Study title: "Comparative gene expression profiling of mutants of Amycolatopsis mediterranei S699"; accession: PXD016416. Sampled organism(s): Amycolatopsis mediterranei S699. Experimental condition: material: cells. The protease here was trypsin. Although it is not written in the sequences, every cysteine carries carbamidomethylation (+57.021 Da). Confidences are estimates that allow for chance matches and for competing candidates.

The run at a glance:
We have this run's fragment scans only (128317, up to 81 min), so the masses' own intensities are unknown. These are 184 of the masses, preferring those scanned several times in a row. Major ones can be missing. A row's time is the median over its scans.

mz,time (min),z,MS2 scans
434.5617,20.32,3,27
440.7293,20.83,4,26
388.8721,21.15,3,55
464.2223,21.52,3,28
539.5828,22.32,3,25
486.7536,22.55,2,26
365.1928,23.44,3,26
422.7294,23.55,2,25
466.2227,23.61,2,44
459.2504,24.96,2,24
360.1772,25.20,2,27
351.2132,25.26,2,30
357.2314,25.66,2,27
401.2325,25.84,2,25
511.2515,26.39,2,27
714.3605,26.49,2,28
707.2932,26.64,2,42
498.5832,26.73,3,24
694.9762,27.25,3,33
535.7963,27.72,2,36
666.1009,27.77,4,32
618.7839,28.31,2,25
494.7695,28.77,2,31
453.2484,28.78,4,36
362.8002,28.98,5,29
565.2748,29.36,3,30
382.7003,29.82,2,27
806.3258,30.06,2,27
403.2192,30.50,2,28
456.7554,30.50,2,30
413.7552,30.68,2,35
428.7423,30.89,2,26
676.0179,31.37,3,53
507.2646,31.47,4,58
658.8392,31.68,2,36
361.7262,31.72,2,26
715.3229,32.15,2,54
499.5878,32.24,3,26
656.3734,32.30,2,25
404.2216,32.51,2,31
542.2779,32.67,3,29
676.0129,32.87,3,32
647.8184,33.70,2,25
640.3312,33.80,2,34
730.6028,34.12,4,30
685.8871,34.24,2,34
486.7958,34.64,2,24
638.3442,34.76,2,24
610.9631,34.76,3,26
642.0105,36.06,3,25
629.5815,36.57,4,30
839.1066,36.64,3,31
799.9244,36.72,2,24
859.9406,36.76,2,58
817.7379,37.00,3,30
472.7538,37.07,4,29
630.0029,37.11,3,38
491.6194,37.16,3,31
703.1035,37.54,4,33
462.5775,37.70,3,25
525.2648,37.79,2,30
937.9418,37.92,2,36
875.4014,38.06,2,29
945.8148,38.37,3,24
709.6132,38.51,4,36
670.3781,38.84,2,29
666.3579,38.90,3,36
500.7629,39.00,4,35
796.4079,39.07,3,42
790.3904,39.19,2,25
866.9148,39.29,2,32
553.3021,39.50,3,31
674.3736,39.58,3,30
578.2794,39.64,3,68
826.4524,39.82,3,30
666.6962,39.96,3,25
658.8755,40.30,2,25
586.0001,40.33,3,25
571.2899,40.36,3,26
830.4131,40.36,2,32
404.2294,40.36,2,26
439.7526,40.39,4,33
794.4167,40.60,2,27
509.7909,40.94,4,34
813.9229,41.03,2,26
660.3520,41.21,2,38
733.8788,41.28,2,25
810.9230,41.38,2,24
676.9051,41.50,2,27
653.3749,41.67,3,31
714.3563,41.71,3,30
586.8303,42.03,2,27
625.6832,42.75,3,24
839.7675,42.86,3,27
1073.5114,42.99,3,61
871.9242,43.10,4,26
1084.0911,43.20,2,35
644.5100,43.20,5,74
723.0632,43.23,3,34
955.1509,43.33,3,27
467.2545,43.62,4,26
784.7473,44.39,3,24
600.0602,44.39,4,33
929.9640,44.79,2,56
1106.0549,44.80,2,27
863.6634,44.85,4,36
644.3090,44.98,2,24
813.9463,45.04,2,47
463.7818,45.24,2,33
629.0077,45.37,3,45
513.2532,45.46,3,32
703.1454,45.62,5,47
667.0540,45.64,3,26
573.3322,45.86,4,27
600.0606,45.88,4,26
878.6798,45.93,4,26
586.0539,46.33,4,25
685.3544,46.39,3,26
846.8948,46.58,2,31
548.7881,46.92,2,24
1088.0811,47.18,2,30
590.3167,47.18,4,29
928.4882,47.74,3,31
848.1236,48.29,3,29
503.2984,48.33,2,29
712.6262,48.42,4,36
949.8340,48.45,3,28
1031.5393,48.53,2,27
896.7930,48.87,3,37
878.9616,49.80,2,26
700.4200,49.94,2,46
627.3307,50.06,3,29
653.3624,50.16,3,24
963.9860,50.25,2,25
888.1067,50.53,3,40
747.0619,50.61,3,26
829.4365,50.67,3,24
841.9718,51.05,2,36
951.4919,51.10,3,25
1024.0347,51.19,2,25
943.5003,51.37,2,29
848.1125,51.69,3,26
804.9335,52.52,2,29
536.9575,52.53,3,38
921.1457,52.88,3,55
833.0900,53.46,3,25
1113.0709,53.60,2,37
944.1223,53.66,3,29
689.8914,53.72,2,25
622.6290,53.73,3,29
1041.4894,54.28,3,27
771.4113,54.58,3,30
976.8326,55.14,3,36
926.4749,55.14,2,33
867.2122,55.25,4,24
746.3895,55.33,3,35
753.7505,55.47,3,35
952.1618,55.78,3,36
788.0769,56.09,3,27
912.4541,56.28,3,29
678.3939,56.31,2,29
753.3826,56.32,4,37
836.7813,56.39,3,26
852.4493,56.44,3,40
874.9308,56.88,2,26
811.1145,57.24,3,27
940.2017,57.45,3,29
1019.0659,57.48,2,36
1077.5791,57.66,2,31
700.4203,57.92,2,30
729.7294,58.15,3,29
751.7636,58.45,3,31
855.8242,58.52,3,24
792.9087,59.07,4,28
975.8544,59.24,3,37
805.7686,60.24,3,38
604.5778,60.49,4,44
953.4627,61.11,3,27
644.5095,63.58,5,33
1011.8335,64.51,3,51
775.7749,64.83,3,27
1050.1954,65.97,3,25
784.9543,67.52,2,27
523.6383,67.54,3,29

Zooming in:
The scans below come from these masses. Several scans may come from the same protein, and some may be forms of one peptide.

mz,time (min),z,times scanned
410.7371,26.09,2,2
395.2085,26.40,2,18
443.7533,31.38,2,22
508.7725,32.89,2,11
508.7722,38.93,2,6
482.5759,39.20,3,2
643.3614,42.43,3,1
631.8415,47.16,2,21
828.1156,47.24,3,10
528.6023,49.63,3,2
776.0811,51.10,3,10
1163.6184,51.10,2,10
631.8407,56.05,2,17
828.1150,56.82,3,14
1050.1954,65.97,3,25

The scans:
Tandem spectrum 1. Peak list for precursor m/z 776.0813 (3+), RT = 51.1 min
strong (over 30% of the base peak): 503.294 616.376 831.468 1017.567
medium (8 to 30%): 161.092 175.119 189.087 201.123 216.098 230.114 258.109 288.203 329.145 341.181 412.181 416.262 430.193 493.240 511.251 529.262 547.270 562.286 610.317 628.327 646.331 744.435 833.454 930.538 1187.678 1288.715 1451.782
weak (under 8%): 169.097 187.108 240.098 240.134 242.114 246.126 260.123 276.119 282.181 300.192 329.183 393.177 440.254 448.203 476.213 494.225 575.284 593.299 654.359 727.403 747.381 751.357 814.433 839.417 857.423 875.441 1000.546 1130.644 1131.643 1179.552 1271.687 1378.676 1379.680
Identified fragments: {"831.468": "y7", "1017.567": "y9", "503.294": "y4", "616.376": "y5", "744.435": "y6", "930.538": "y8", "1187.678": "y11", "175.119": "y1", "529.262": "b6-18", "288.203": "y2", "329.145": "b4-18", "1288.715": "y12", "416.262": "y3", "628.327": "b7-18", "189.087": "b2", "430.193": "b5-18", "216.098": "internal SQ", "646.331": "b7", "161.092": "a2", "230.114": "internal TQ", "1451.782": "y13", "258.109": "b3-18", "547.270": "b6", "201.123": "internal TV", "282.181": "internal TVV-18", "814.433": "y7-17", "1131.643": "y10+i", "1000.546": "y9-17", "1179.552": "b12-17", "448.203": "b5", "393.177": "internal TQY", "1130.644": "y10", "329.183": "internal VTQ", "875.441": "b9", "260.123": "internal SAT", "169.097": "internal SV-18", "1379.680": "b14-17", "242.114": "internal SAT-18", "276.119": "b3", "187.108": "internal SV", "300.192": "internal TVV", "727.403": "y6-17", "1271.687": "y12-17", "747.381": "b8", "494.225": "internal TQYT", "1378.676": "b14-18"}
Putative peptide: TSSATVVTQYTGLSVSQLSQLR
Confidence: 99%
Source protein: Large ribosomal subunit protein uL10 (rplJ, A0A9R0U627)

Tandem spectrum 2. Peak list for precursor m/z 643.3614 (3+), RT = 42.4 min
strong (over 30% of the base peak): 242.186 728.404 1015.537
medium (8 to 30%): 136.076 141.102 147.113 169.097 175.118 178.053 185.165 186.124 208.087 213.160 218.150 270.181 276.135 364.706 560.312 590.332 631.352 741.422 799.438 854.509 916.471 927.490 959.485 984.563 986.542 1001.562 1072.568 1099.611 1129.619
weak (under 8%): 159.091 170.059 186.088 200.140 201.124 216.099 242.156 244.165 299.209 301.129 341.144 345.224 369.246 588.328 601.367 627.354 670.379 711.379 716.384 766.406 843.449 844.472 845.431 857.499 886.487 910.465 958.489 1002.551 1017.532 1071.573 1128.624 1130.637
Identified fragments: {"728.404": "y7", "242.186": "internal KL", "799.438": "y8", "854.509": "b9", "175.118": "y1", "364.706": "y7^2", "741.422": "b8", "631.352": "y6", "560.312": "y5", "927.490": "y9", "1001.562": "b10", "141.102": "internal AP-28", "169.097": "internal AP", "1129.619": "b11", "276.135": "internal FQ", "984.563": "b10-17", "910.465": "y9-17", "201.124": "internal LS", "200.140": "b2", "711.379": "y7-17", "345.224": "y3", "670.379": "b7", "216.099": "internal SQ"}
Putative peptide: AKLSQAAALFQAPASQVAR
Confidence: 99%
Source protein: Large ribosomal subunit protein uL10 (rplJ, A0A9R0U627)

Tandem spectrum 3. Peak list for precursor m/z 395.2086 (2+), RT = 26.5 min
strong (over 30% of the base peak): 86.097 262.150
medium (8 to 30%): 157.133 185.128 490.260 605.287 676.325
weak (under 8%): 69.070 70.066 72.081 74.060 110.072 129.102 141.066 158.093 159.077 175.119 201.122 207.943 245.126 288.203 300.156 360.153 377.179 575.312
Identified fragments: {"86.097": "Imm-L/I", "262.150": "y2", "157.133": "a2", "605.287": "y5", "676.325": "y6", "185.128": "b2", "490.260": "y4", "175.119": "y1", "377.179": "y3", "300.156": "b3", "360.153": "y3-17", "158.093": "y1-17", "245.126": "y2-17"}
Putative peptide: IADLDSR
Confidence: 99%
Source protein: Large ribosomal subunit protein uL10 (rplJ, A0A9R0U627)

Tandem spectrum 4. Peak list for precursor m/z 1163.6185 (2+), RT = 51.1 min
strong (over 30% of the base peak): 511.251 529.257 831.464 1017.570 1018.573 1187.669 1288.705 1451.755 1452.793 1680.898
Same neutral mass as scan 1, at another charge and at about the same time. Shared peaks include scan 1's y7, y9, y11 and y12.
Identified fragments: {"1288.705": "y12", "1680.898": "y15", "831.464": "y7", "1187.669": "y11", "529.257": "b6-18", "1017.570": "y9"}
Putative peptide: TSSATVVTQYTGLSVSQLSQLR
Confidence: 60%
Source protein: Large ribosomal subunit protein uL10 (rplJ, A0A9R0U627), if the peptide is right

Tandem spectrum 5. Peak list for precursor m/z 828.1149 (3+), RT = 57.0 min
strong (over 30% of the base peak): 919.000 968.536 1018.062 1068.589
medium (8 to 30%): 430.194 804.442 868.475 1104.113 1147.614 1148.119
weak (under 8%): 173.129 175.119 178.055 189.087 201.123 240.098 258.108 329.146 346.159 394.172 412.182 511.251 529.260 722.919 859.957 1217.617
Identified fragments: {"968.536": "y17^2", "919.000": "y16^2", "1068.589": "y19^2", "1018.062": "y18^2", "1148.119": "y21^2+i", "868.475": "y15^2", "804.442": "y14^2", "430.194": "b5-18", "1147.614": "y21^2", "1104.113": "y20^2", "189.087": "b2", "201.123": "internal TV", "258.108": "b3-18", "722.919": "y13^2", "329.146": "b4-18", "859.957": "y15-17^2", "173.129": "internal TV-28", "529.260": "b6-18", "175.119": "y1"}
Putative peptide: TSSATVVTQYTGLSVSQLSQLRR
Confidence: 90%
Source protein: Large ribosomal subunit protein uL10 (rplJ, A0A9R0U627)

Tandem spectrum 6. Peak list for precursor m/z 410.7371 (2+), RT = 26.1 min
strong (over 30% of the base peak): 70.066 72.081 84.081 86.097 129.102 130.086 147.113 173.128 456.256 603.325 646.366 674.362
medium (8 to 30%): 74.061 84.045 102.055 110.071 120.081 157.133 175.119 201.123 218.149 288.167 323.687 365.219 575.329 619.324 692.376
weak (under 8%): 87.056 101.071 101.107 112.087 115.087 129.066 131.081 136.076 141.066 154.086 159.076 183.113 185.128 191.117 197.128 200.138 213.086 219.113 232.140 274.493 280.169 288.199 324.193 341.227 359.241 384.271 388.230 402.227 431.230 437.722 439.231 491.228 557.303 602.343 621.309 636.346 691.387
Identified fragments: {"84.081": "Imm-K-17", "129.102": "y1-18", "147.113": "y1", "130.086": "y1-17", "86.097": "Imm-L/I", "456.256": "b4", "674.362": "b6", "646.366": "a6", "603.325": "b5", "157.133": "a2", "120.081": "Imm-F", "575.329": "a5", "218.149": "y2", "365.219": "y3", "201.123": "y2-17", "619.324": "y5-17", "341.227": "b3", "636.346": "y5", "101.107": "Imm-K", "112.087": "Imm-R-17", "402.227": "precursor-17^2", "185.128": "b2", "219.113": "internal FA", "439.231": "b4-17", "191.117": "internal FA-28", "200.138": "y2-18"}
Putative peptide: AIRDFAK
Confidence: 99%
Source protein: Large ribosomal subunit protein uL10 (rplJ, A0A9R0U627)

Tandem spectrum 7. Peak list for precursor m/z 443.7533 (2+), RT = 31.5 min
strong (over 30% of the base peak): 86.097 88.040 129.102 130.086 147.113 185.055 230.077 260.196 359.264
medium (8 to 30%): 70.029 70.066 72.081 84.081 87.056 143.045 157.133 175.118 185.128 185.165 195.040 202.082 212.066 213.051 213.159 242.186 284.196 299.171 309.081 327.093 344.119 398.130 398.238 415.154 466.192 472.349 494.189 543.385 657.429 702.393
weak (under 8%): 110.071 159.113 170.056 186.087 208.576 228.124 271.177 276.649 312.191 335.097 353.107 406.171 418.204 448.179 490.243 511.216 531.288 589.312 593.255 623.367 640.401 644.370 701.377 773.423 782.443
Identified fragments: {"147.113": "y1", "88.040": "a1", "86.097": "Imm-L/I", "260.196": "y2", "130.086": "y1-17", "230.077": "b2", "359.264": "y3", "129.102": "y1-18", "657.429": "y6", "543.385": "y5", "472.349": "y4", "299.171": "internal NAL", "212.066": "b2-18", "84.081": "Imm-K-17", "213.051": "b2-17", "72.081": "Imm-V", "398.238": "internal NALV", "87.056": "Imm-N", "202.082": "a2", "327.093": "b3-17", "213.159": "internal LV", "185.165": "internal LV-28", "185.128": "internal AL", "284.196": "internal ALV", "398.130": "b4-17", "415.154": "b4", "242.186": "y2-18", "344.119": "b3", "157.133": "internal AL-28", "640.401": "y6-17", "511.216": "b5-17", "186.087": "internal NA"}
Putative peptide: DNNALVIK
Confidence: 99%
Source protein: Large ribosomal subunit protein uL10 (rplJ, A0A9R0U627)

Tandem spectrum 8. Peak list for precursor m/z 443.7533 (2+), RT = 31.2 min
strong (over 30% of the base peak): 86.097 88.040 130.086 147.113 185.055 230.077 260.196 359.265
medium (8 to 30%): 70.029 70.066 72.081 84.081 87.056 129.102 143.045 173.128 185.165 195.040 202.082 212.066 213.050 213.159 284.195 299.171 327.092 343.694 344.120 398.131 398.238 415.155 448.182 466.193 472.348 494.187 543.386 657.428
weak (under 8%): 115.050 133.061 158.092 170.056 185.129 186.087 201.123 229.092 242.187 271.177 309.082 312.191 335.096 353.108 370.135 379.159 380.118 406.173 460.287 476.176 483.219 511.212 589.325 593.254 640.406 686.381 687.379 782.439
Same precursor as scan 7 and at about the same time. Recurring here: scan 7's b3, b4, y1, y2, y3, y4, y5 and y6.
Identified fragments: {"147.113": "y1", "88.040": "a1", "260.196": "y2", "130.086": "y1-17", "230.077": "b2", "86.097": "Imm-L/I", "359.265": "y3", "657.428": "y6", "129.102": "y1-18", "543.386": "y5", "472.348": "y4", "212.066": "b2-18", "299.171": "internal NAL", "213.050": "b2-17", "84.081": "Imm-K-17", "327.092": "b3-17", "72.081": "Imm-V", "87.056": "Imm-N", "398.238": "internal NALV", "202.082": "a2", "415.155": "b4", "185.165": "internal LV-28", "284.195": "internal ALV", "213.159": "internal LV", "344.120": "b3", "398.131": "b4-17", "185.129": "internal AL", "242.187": "y2-18", "640.406": "y6-17", "186.087": "internal NA", "158.092": "internal NA-28", "229.092": "internal NN", "511.212": "b5-17"}
Putative peptide: DNNALVIK
Confidence: 99%
Source protein: Large ribosomal subunit protein uL10 (rplJ, A0A9R0U627)

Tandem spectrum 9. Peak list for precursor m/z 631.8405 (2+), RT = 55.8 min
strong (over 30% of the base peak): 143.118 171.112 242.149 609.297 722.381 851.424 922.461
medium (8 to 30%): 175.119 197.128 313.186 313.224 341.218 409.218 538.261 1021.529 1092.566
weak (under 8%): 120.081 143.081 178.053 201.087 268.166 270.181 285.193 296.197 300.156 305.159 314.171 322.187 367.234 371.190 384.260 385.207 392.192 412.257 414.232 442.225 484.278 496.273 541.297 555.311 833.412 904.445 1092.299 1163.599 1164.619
Identified fragments: {"922.461": "y8", "242.149": "b3", "171.112": "b2", "851.424": "y7", "143.118": "a2", "609.297": "y5", "722.381": "y6", "1092.566": "y10", "1021.529": "y9", "313.224": "a4", "313.186": "internal AAVA", "538.261": "y4", "409.218": "y3", "175.119": "y1", "341.218": "b4", "1163.599": "y11", "300.156": "internal VAE", "201.087": "internal AE", "371.190": "internal AVAE", "833.412": "y7-18", "314.171": "internal AEI", "541.297": "b6", "322.187": "y2", "412.257": "b5", "904.445": "y8-18", "392.192": "y3-17", "143.081": "internal AA", "120.081": "Imm-F", "305.159": "y2-17", "385.207": "internal AEIA", "384.260": "a5"}
Putative peptide: VAAVAEIAESFR
Confidence: 99%
Source protein: Large ribosomal subunit protein uL10 (rplJ, A0A9R0U627)

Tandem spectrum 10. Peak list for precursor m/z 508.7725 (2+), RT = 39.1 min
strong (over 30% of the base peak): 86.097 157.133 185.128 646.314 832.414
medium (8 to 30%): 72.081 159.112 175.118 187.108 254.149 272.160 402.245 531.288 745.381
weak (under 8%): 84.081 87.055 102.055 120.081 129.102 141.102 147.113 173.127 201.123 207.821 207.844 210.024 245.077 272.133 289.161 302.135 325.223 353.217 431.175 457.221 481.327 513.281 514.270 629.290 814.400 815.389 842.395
Identified fragments: {"157.133": "a2", "832.414": "y7", "86.097": "Imm-L/I", "646.314": "y5", "185.128": "b2", "159.112": "internal SV-28", "531.288": "y4", "745.381": "y6", "254.149": "b3-18", "402.245": "y3", "72.081": "Imm-V", "175.118": "y1", "272.160": "b3", "187.108": "internal SV", "289.161": "y2", "201.123": "internal LS", "173.127": "internal LS-28", "815.389": "y7-17", "245.077": "internal DE", "431.175": "internal SVDE", "272.133": "y2-17", "302.135": "internal SVD", "353.217": "b4-18", "814.400": "y7-18", "629.290": "y5-17", "87.055": "Imm-N", "102.055": "Imm-E", "513.281": "y4-18"}
Putative peptide: ALSVDEINR
Confidence: 99%
Source protein: Large ribosomal subunit protein uL10 (rplJ, A0A9R0U627)

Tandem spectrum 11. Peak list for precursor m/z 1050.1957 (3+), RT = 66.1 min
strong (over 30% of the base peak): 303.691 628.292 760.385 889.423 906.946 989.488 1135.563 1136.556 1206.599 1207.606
Identified fragments: {"889.423": "y9", "760.385": "y8", "1207.606": "y12+i", "1135.563": "y11", "1206.599": "y12", "628.292": "b7"}
Putative peptide: AAEDAGIQGLEDLFVGATAIAFVEGEAVDAAK
Confidence: 60%
Source protein: Large ribosomal subunit protein uL10 (rplJ, A0A9R0U627), if the peptide is right

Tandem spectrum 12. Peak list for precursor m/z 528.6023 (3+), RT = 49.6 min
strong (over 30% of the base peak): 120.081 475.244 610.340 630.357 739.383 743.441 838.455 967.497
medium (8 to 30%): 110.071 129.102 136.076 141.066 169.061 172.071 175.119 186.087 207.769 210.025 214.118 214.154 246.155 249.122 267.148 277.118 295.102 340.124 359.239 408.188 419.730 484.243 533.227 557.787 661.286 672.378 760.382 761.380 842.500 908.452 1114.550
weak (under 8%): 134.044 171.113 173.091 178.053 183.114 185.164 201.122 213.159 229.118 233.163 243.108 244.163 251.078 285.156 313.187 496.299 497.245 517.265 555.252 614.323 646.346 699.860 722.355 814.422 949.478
Identified fragments: {"120.081": "Imm-F", "838.455": "y7", "739.383": "y6", "967.497": "y8", "610.340": "y5", "475.244": "y8-18^2", "175.119": "y1", "557.787": "y9^2", "172.071": "internal NG", "277.118": "internal FE", "186.087": "b2", "169.061": "b2-17", "249.122": "internal FE-28", "1114.550": "y9", "246.155": "y2", "110.071": "Imm-H", "359.239": "y3", "419.730": "y7^2", "484.243": "y8^2", "340.124": "b4-17", "496.299": "y4", "285.156": "internal GNL", "699.860": "y12^2", "201.122": "internal EV-28", "949.478": "y8-18", "722.355": "y6-17", "229.118": "internal EV", "614.323": "y10^2", "243.108": "b3"}
Putative peptide: ANGNLFEVENHLAR
Confidence: 99%
Source protein: Ferritin (RAM_00750, A0A9R0NQA0)

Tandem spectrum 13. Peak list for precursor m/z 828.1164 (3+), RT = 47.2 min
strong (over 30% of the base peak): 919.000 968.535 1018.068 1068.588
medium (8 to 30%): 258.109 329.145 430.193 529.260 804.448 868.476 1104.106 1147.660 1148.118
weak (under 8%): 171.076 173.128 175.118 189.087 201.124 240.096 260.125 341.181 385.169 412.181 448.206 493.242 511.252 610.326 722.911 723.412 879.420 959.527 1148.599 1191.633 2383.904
Same precursor as scan 5, but 10 min earlier. The peaks in common include scan 5's y13^2, y14^2, y15^2, y16^2, y17^2, y18^2, y19^2 and y20^2.
Identified fragments: {"968.535": "y17^2", "919.000": "y16^2", "1018.068": "y18^2", "1068.588": "y19^2", "804.448": "y14^2", "868.476": "y15^2", "258.109": "b3-18", "329.145": "b4-18", "1104.106": "y20^2", "430.193": "b5-18", "529.260": "b6-18", "189.087": "b2", "723.412": "y13^2+i", "722.911": "y13^2", "175.118": "y1", "201.124": "internal TV", "448.206": "b5", "171.076": "b2-18", "959.527": "y17-18^2", "260.125": "internal SAT", "173.128": "internal TV-28"}
Putative peptide: TSSATVVTQYTGLSVSQLSQLRR
Confidence: 90%
Source protein: Large ribosomal subunit protein uL10 (rplJ, A0A9R0U627)

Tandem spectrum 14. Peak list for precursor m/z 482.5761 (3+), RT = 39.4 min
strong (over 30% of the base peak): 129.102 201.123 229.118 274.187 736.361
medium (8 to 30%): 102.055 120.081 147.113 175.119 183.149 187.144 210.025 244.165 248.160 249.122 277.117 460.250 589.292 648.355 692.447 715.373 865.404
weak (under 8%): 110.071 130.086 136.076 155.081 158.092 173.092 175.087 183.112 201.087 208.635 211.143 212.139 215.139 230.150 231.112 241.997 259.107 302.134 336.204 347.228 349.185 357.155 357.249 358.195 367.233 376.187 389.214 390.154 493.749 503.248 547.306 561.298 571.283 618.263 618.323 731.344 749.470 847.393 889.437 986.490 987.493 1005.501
Identified fragments: {"274.187": "y2", "460.250": "y4", "102.055": "Imm-E", "175.119": "y1", "715.373": "y7", "618.263": "b5", "358.195": "y7^2", "349.185": "y7-18^2", "110.071": "Imm-H", "390.154": "b3", "618.323": "y6", "158.092": "y1-17", "561.298": "y5", "731.344": "b6"}
Putative peptide: DHHVEIPGTGEVR
Confidence: 99%
Source protein: Ferritin (RAM_00750, A0A9R0NQA0)

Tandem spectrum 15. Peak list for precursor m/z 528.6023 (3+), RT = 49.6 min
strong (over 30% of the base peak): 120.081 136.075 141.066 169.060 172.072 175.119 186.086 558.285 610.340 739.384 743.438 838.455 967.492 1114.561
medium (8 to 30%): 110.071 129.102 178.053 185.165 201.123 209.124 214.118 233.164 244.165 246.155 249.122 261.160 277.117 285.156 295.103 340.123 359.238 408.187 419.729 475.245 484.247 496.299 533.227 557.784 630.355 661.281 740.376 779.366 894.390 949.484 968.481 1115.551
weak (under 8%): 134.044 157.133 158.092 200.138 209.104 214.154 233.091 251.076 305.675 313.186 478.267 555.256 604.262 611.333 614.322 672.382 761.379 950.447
Same precursor as scan 12 and at about the same time. Recurring here: scan 12's y6, y7, y7^2, y8, y8^2, y9, y9^2 and y10^2.
Identified fragments: {"120.081": "Imm-F", "838.455": "y7", "739.384": "y6", "967.492": "y8", "175.119": "y1", "610.340": "y5", "1114.561": "y9", "169.060": "b2-17", "172.072": "internal NG", "186.086": "b2", "558.285": "y9^2+i", "557.784": "y9^2", "419.729": "y7^2", "475.245": "y8-18^2", "484.247": "y8^2", "277.117": "internal FE", "249.122": "internal FE-28", "246.155": "y2", "359.238": "y3", "233.164": "internal LF-28", "285.156": "internal GNL", "340.123": "b4-17", "110.071": "Imm-H", "496.299": "y4", "949.484": "y8-18", "261.160": "internal LF", "614.322": "y10^2", "158.092": "a2", "305.675": "y5^2"}
Putative peptide: ANGNLFEVENHLAR
Confidence: 99%
Source protein: Ferritin (RAM_00750, A0A9R0NQA0)

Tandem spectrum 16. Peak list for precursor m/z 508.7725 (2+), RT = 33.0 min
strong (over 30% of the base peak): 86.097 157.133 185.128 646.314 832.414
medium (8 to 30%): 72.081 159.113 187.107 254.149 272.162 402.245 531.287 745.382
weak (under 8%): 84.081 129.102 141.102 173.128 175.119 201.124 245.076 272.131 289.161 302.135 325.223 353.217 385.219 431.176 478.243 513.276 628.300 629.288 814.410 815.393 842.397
The same precursor as scan 10, but 6 min earlier. Shared peaks include scan 10's b3, y1, y2, y3, y4, y5, y6 and y7.
Identified fragments: {"157.133": "a2", "832.414": "y7", "86.097": "Imm-L/I", "646.314": "y5", "185.128": "b2", "531.287": "y4", "159.113": "internal SV-28", "745.382": "y6", "254.149": "b3-18", "402.245": "y3", "72.081": "Imm-V", "187.107": "internal SV", "272.162": "b3", "175.119": "y1", "289.161": "y2", "201.124": "internal LS", "431.176": "internal SVDE", "245.076": "internal DE", "815.393": "y7-17", "814.410": "y7-18", "629.288": "y5-17", "302.135": "internal SVD", "385.219": "y3-17", "513.276": "y4-18", "353.217": "b4-18", "628.300": "y5-18", "173.128": "internal LS-28"}
Putative peptide: ALSVDEINR
Confidence: 99%
Source protein: Large ribosomal subunit protein uL10 (rplJ, A0A9R0U627)

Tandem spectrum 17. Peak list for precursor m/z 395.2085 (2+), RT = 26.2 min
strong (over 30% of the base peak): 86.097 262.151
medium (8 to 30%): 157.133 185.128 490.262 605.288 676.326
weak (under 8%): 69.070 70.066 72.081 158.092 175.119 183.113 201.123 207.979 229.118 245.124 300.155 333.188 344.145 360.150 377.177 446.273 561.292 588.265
Same precursor as scan 3 and at about the same time. Shared peaks include that scan's b2, b3, y1, y2, y3, y4, y5 and y6.
Identified fragments: {"86.097": "Imm-L/I", "262.151": "y2", "605.288": "y5", "157.133": "a2", "676.326": "y6", "490.262": "y4", "185.128": "b2", "377.177": "y3", "175.119": "y1", "201.123": "internal DL-28", "300.155": "b3", "229.118": "internal DL", "360.150": "y3-17", "245.124": "y2-17", "158.092": "y1-17", "344.145": "internal DLD", "588.265": "y5-17"}
Putative peptide: IADLDSR
Confidence: 99%
Source protein: Large ribosomal subunit protein uL10 (rplJ, A0A9R0U627)

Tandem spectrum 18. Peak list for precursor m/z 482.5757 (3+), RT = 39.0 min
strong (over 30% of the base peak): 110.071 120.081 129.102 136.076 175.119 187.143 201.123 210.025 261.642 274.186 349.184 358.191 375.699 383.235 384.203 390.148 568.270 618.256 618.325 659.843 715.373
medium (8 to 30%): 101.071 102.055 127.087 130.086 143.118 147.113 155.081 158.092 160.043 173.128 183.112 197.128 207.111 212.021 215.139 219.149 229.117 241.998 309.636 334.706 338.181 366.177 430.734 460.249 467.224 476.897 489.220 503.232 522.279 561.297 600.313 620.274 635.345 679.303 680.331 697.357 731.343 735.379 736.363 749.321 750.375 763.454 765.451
The same precursor as scan 14 and at about the same time. The peaks in common include that scan's b6, y1, y2, y4, y5, y6, y7 and y7^2.
Identified fragments: {"715.373": "y7", "175.119": "y1", "358.191": "y7^2", "618.256": "b5", "390.148": "b3", "618.325": "y6", "349.184": "y7-18^2", "110.071": "Imm-H", "274.186": "y2", "561.297": "y5", "102.055": "Imm-E", "366.177": "b6^2", "489.220": "b4", "731.343": "b6", "697.357": "y7-18", "460.249": "y4", "600.313": "y6-18", "309.636": "b5^2", "476.897": "precursor-17^3", "503.232": "internal HHVE", "158.092": "y1-17"}
Putative peptide: DHHVEIPGTGEVR
Confidence: 99%
Source protein: Ferritin (RAM_00750, A0A9R0NQA0)

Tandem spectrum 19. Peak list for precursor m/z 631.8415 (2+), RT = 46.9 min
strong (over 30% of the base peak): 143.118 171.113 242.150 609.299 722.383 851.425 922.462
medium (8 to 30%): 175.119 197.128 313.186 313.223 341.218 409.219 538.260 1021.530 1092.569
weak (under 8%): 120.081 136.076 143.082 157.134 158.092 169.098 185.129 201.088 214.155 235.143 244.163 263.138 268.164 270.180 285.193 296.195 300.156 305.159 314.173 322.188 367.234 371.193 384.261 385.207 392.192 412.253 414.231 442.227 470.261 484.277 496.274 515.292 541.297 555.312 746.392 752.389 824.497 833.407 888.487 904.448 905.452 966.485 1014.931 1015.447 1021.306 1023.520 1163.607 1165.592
Same precursor as scan 9, but 9 min earlier. Shared peaks include scan 9's y4, y5, y6, y7, y8, y9, y10 and y11.
Identified fragments: {"922.462": "y8", "242.150": "b3", "171.113": "b2", "143.118": "a2", "851.425": "y7", "609.299": "y5", "722.383": "y6", "1021.530": "y9", "1092.569": "y10", "538.260": "y4", "313.223": "a4", "313.186": "internal AAVA", "409.219": "y3", "341.218": "b4", "175.119": "y1", "1163.607": "y11", "201.088": "internal AE", "371.193": "internal AVAE", "300.156": "internal VAE", "120.081": "Imm-F", "541.297": "b6", "314.173": "internal AEI", "833.407": "y7-18", "322.188": "y2", "185.129": "internal IA", "412.253": "b5", "305.159": "y2-17", "392.192": "y3-17", "158.092": "y1-17", "385.207": "internal AEIA", "157.134": "internal IA-28", "143.082": "internal AA", "904.448": "y8-18", "384.261": "a5", "214.155": "a3"}
Putative peptide: VAAVAEIAESFR
Confidence: 99%
Source protein: Large ribosomal subunit protein uL10 (rplJ, A0A9R0U627)

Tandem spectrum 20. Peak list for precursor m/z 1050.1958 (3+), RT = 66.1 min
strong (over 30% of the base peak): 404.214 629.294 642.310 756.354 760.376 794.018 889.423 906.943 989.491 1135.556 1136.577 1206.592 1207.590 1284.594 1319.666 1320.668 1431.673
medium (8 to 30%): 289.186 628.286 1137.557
Identified fragments: {"760.376": "y8", "889.423": "y9", "404.214": "y4", "1135.556": "y11", "1320.668": "y13+i", "1206.592": "y12", "756.354": "b8", "1319.666": "y13", "628.286": "b7", "289.186": "y3"}
Putative peptide: AAEDAGIQGLEDLFVGATAIAFVEGEAVDAAK
Confidence: 90%
Source protein: Large ribosomal subunit protein uL10 (rplJ, A0A9R0U627)

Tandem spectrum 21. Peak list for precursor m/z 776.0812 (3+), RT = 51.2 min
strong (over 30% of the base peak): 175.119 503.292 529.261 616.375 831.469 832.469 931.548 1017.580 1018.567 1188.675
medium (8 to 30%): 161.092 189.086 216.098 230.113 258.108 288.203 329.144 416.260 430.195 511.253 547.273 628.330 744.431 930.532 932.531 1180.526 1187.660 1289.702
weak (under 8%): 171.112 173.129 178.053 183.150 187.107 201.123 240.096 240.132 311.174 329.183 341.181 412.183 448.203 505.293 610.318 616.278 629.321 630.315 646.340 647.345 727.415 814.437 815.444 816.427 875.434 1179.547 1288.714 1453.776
Same precursor as scan 1 and at about the same time. Recurring here: that scan's y4, y5, y6, y7, y8, y9, y11 and y12.
Identified fragments: {"832.469": "y7+i", "831.469": "y7", "503.292": "y4", "616.375": "y5", "1017.580": "y9", "529.261": "b6-18", "175.119": "y1", "744.431": "y6", "288.203": "y2", "930.532": "y8", "416.260": "y3", "230.113": "internal TQ", "216.098": "internal SQ", "1187.660": "y11", "329.144": "b4-18", "547.273": "b6", "430.195": "b5-18", "189.086": "b2", "628.330": "b7-18", "161.092": "a2", "258.108": "b3-18", "329.183": "internal VTQ", "875.434": "b9", "448.203": "b5", "201.123": "internal TV", "1288.714": "y12", "646.340": "b7", "1179.547": "b12-17", "727.415": "y6-17", "173.129": "internal TV-28", "814.437": "y7-17", "171.112": "internal GL", "187.107": "internal SV"}
Putative peptide: TSSATVVTQYTGLSVSQLSQLR
Confidence: 99%
Source protein: Large ribosomal subunit protein uL10 (rplJ, A0A9R0U627)

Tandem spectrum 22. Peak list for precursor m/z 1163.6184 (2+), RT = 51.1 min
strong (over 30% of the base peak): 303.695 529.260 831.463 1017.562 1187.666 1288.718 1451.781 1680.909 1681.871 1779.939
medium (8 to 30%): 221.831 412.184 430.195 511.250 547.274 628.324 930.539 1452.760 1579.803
Same neutral mass as scan 1, in a different charge state and at about the same time. Shared peaks include scan 1's b6, y7, y8, y9, y11, y12 and y13.
Identified fragments: {"1451.781": "y13", "1680.909": "y15", "1017.562": "y9", "831.463": "y7", "1779.939": "y16", "1187.666": "y11", "1288.718": "y12", "529.260": "b6-18", "547.274": "b6", "930.539": "y8", "628.324": "b7-18", "430.195": "b5-18"}
Putative peptide: TSSATVVTQYTGLSVSQLSQLR
Confidence: 90%
Source protein: Large ribosomal subunit protein uL10 (rplJ, A0A9R0U627)

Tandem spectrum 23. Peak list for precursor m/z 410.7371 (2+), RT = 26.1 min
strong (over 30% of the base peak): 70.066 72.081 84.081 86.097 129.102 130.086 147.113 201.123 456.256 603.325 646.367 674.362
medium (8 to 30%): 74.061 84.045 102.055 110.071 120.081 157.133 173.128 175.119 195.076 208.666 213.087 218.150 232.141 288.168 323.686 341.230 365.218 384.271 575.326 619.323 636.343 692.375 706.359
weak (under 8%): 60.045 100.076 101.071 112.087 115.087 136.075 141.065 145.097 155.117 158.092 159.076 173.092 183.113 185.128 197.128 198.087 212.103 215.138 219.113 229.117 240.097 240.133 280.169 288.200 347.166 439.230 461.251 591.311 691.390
The same precursor as scan 6 and at about the same time. The peaks in common include scan 6's b3, b4, b5, b6, y1, y2, y3 and y5.
Identified fragments: {"86.097": "Imm-L/I", "129.102": "y1-18", "84.081": "Imm-K-17", "147.113": "y1", "130.086": "y1-17", "674.362": "b6", "646.367": "a6", "456.256": "b4", "603.325": "b5", "201.123": "y2-17", "157.133": "a2", "619.323": "y5-17", "365.218": "y3", "218.150": "y2", "575.326": "a5", "120.081": "Imm-F", "636.343": "y5", "341.230": "b3", "219.113": "internal FA", "185.128": "b2", "112.087": "Imm-R-17", "439.230": "b4-17"}
Putative peptide: AIRDFAK
Confidence: 99%
Source protein: Large ribosomal subunit protein uL10 (rplJ, A0A9R0U627)

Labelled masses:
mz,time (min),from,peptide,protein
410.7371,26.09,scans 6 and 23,AIRDFAK,rplJ
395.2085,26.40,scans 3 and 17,IADLDSR,rplJ
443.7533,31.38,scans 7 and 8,DNNALVIK,rplJ
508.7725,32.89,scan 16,ALSVDEINR,rplJ
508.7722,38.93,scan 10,ALSVDEINR,rplJ
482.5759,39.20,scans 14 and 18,DHHVEIPGTGEVR,Ferritin (A0A9R0NQA0)
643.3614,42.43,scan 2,AKLSQAAALFQAPASQVAR,rplJ
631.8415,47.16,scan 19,VAAVAEIAESFR,rplJ
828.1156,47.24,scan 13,TSSATVVTQYTGLSVSQLSQLRR,rplJ
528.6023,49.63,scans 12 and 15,ANGNLFEVENHLAR,Ferritin (A0A9R0NQA0)
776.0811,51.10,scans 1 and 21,TSSATVVTQYTGLSVSQLSQLR,rplJ
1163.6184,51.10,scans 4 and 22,TSSATVVTQYTGLSVSQLSQLR,rplJ
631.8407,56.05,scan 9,VAAVAEIAESFR,rplJ
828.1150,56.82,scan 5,TSSATVVTQYTGLSVSQLSQLRR,rplJ
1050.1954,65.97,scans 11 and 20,AAEDAGIQGLEDLFVGATAIAFVEGEAVDAAK,rplJ

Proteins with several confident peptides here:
- Scans 1, 2, 3, 5, 6, 7, 8, 9, 10, 13, 16, 17, 19, 20, 21, 22 and 23: 9 peptides of Large ribosomal subunit protein uL10 (rplJ, A0A9R0U627). These scans cover residues 7-41, 60-106, 114-129 and 142-160 of its 184 residues. Scans 4 and 11 may belong here too.
- Scans 12, 14, 15 and 18: 2 peptides of Ferritin (RAM_00750, A0A9R0NQA0). These scans cover residues 75-87 and 154-167 of its 187 residues.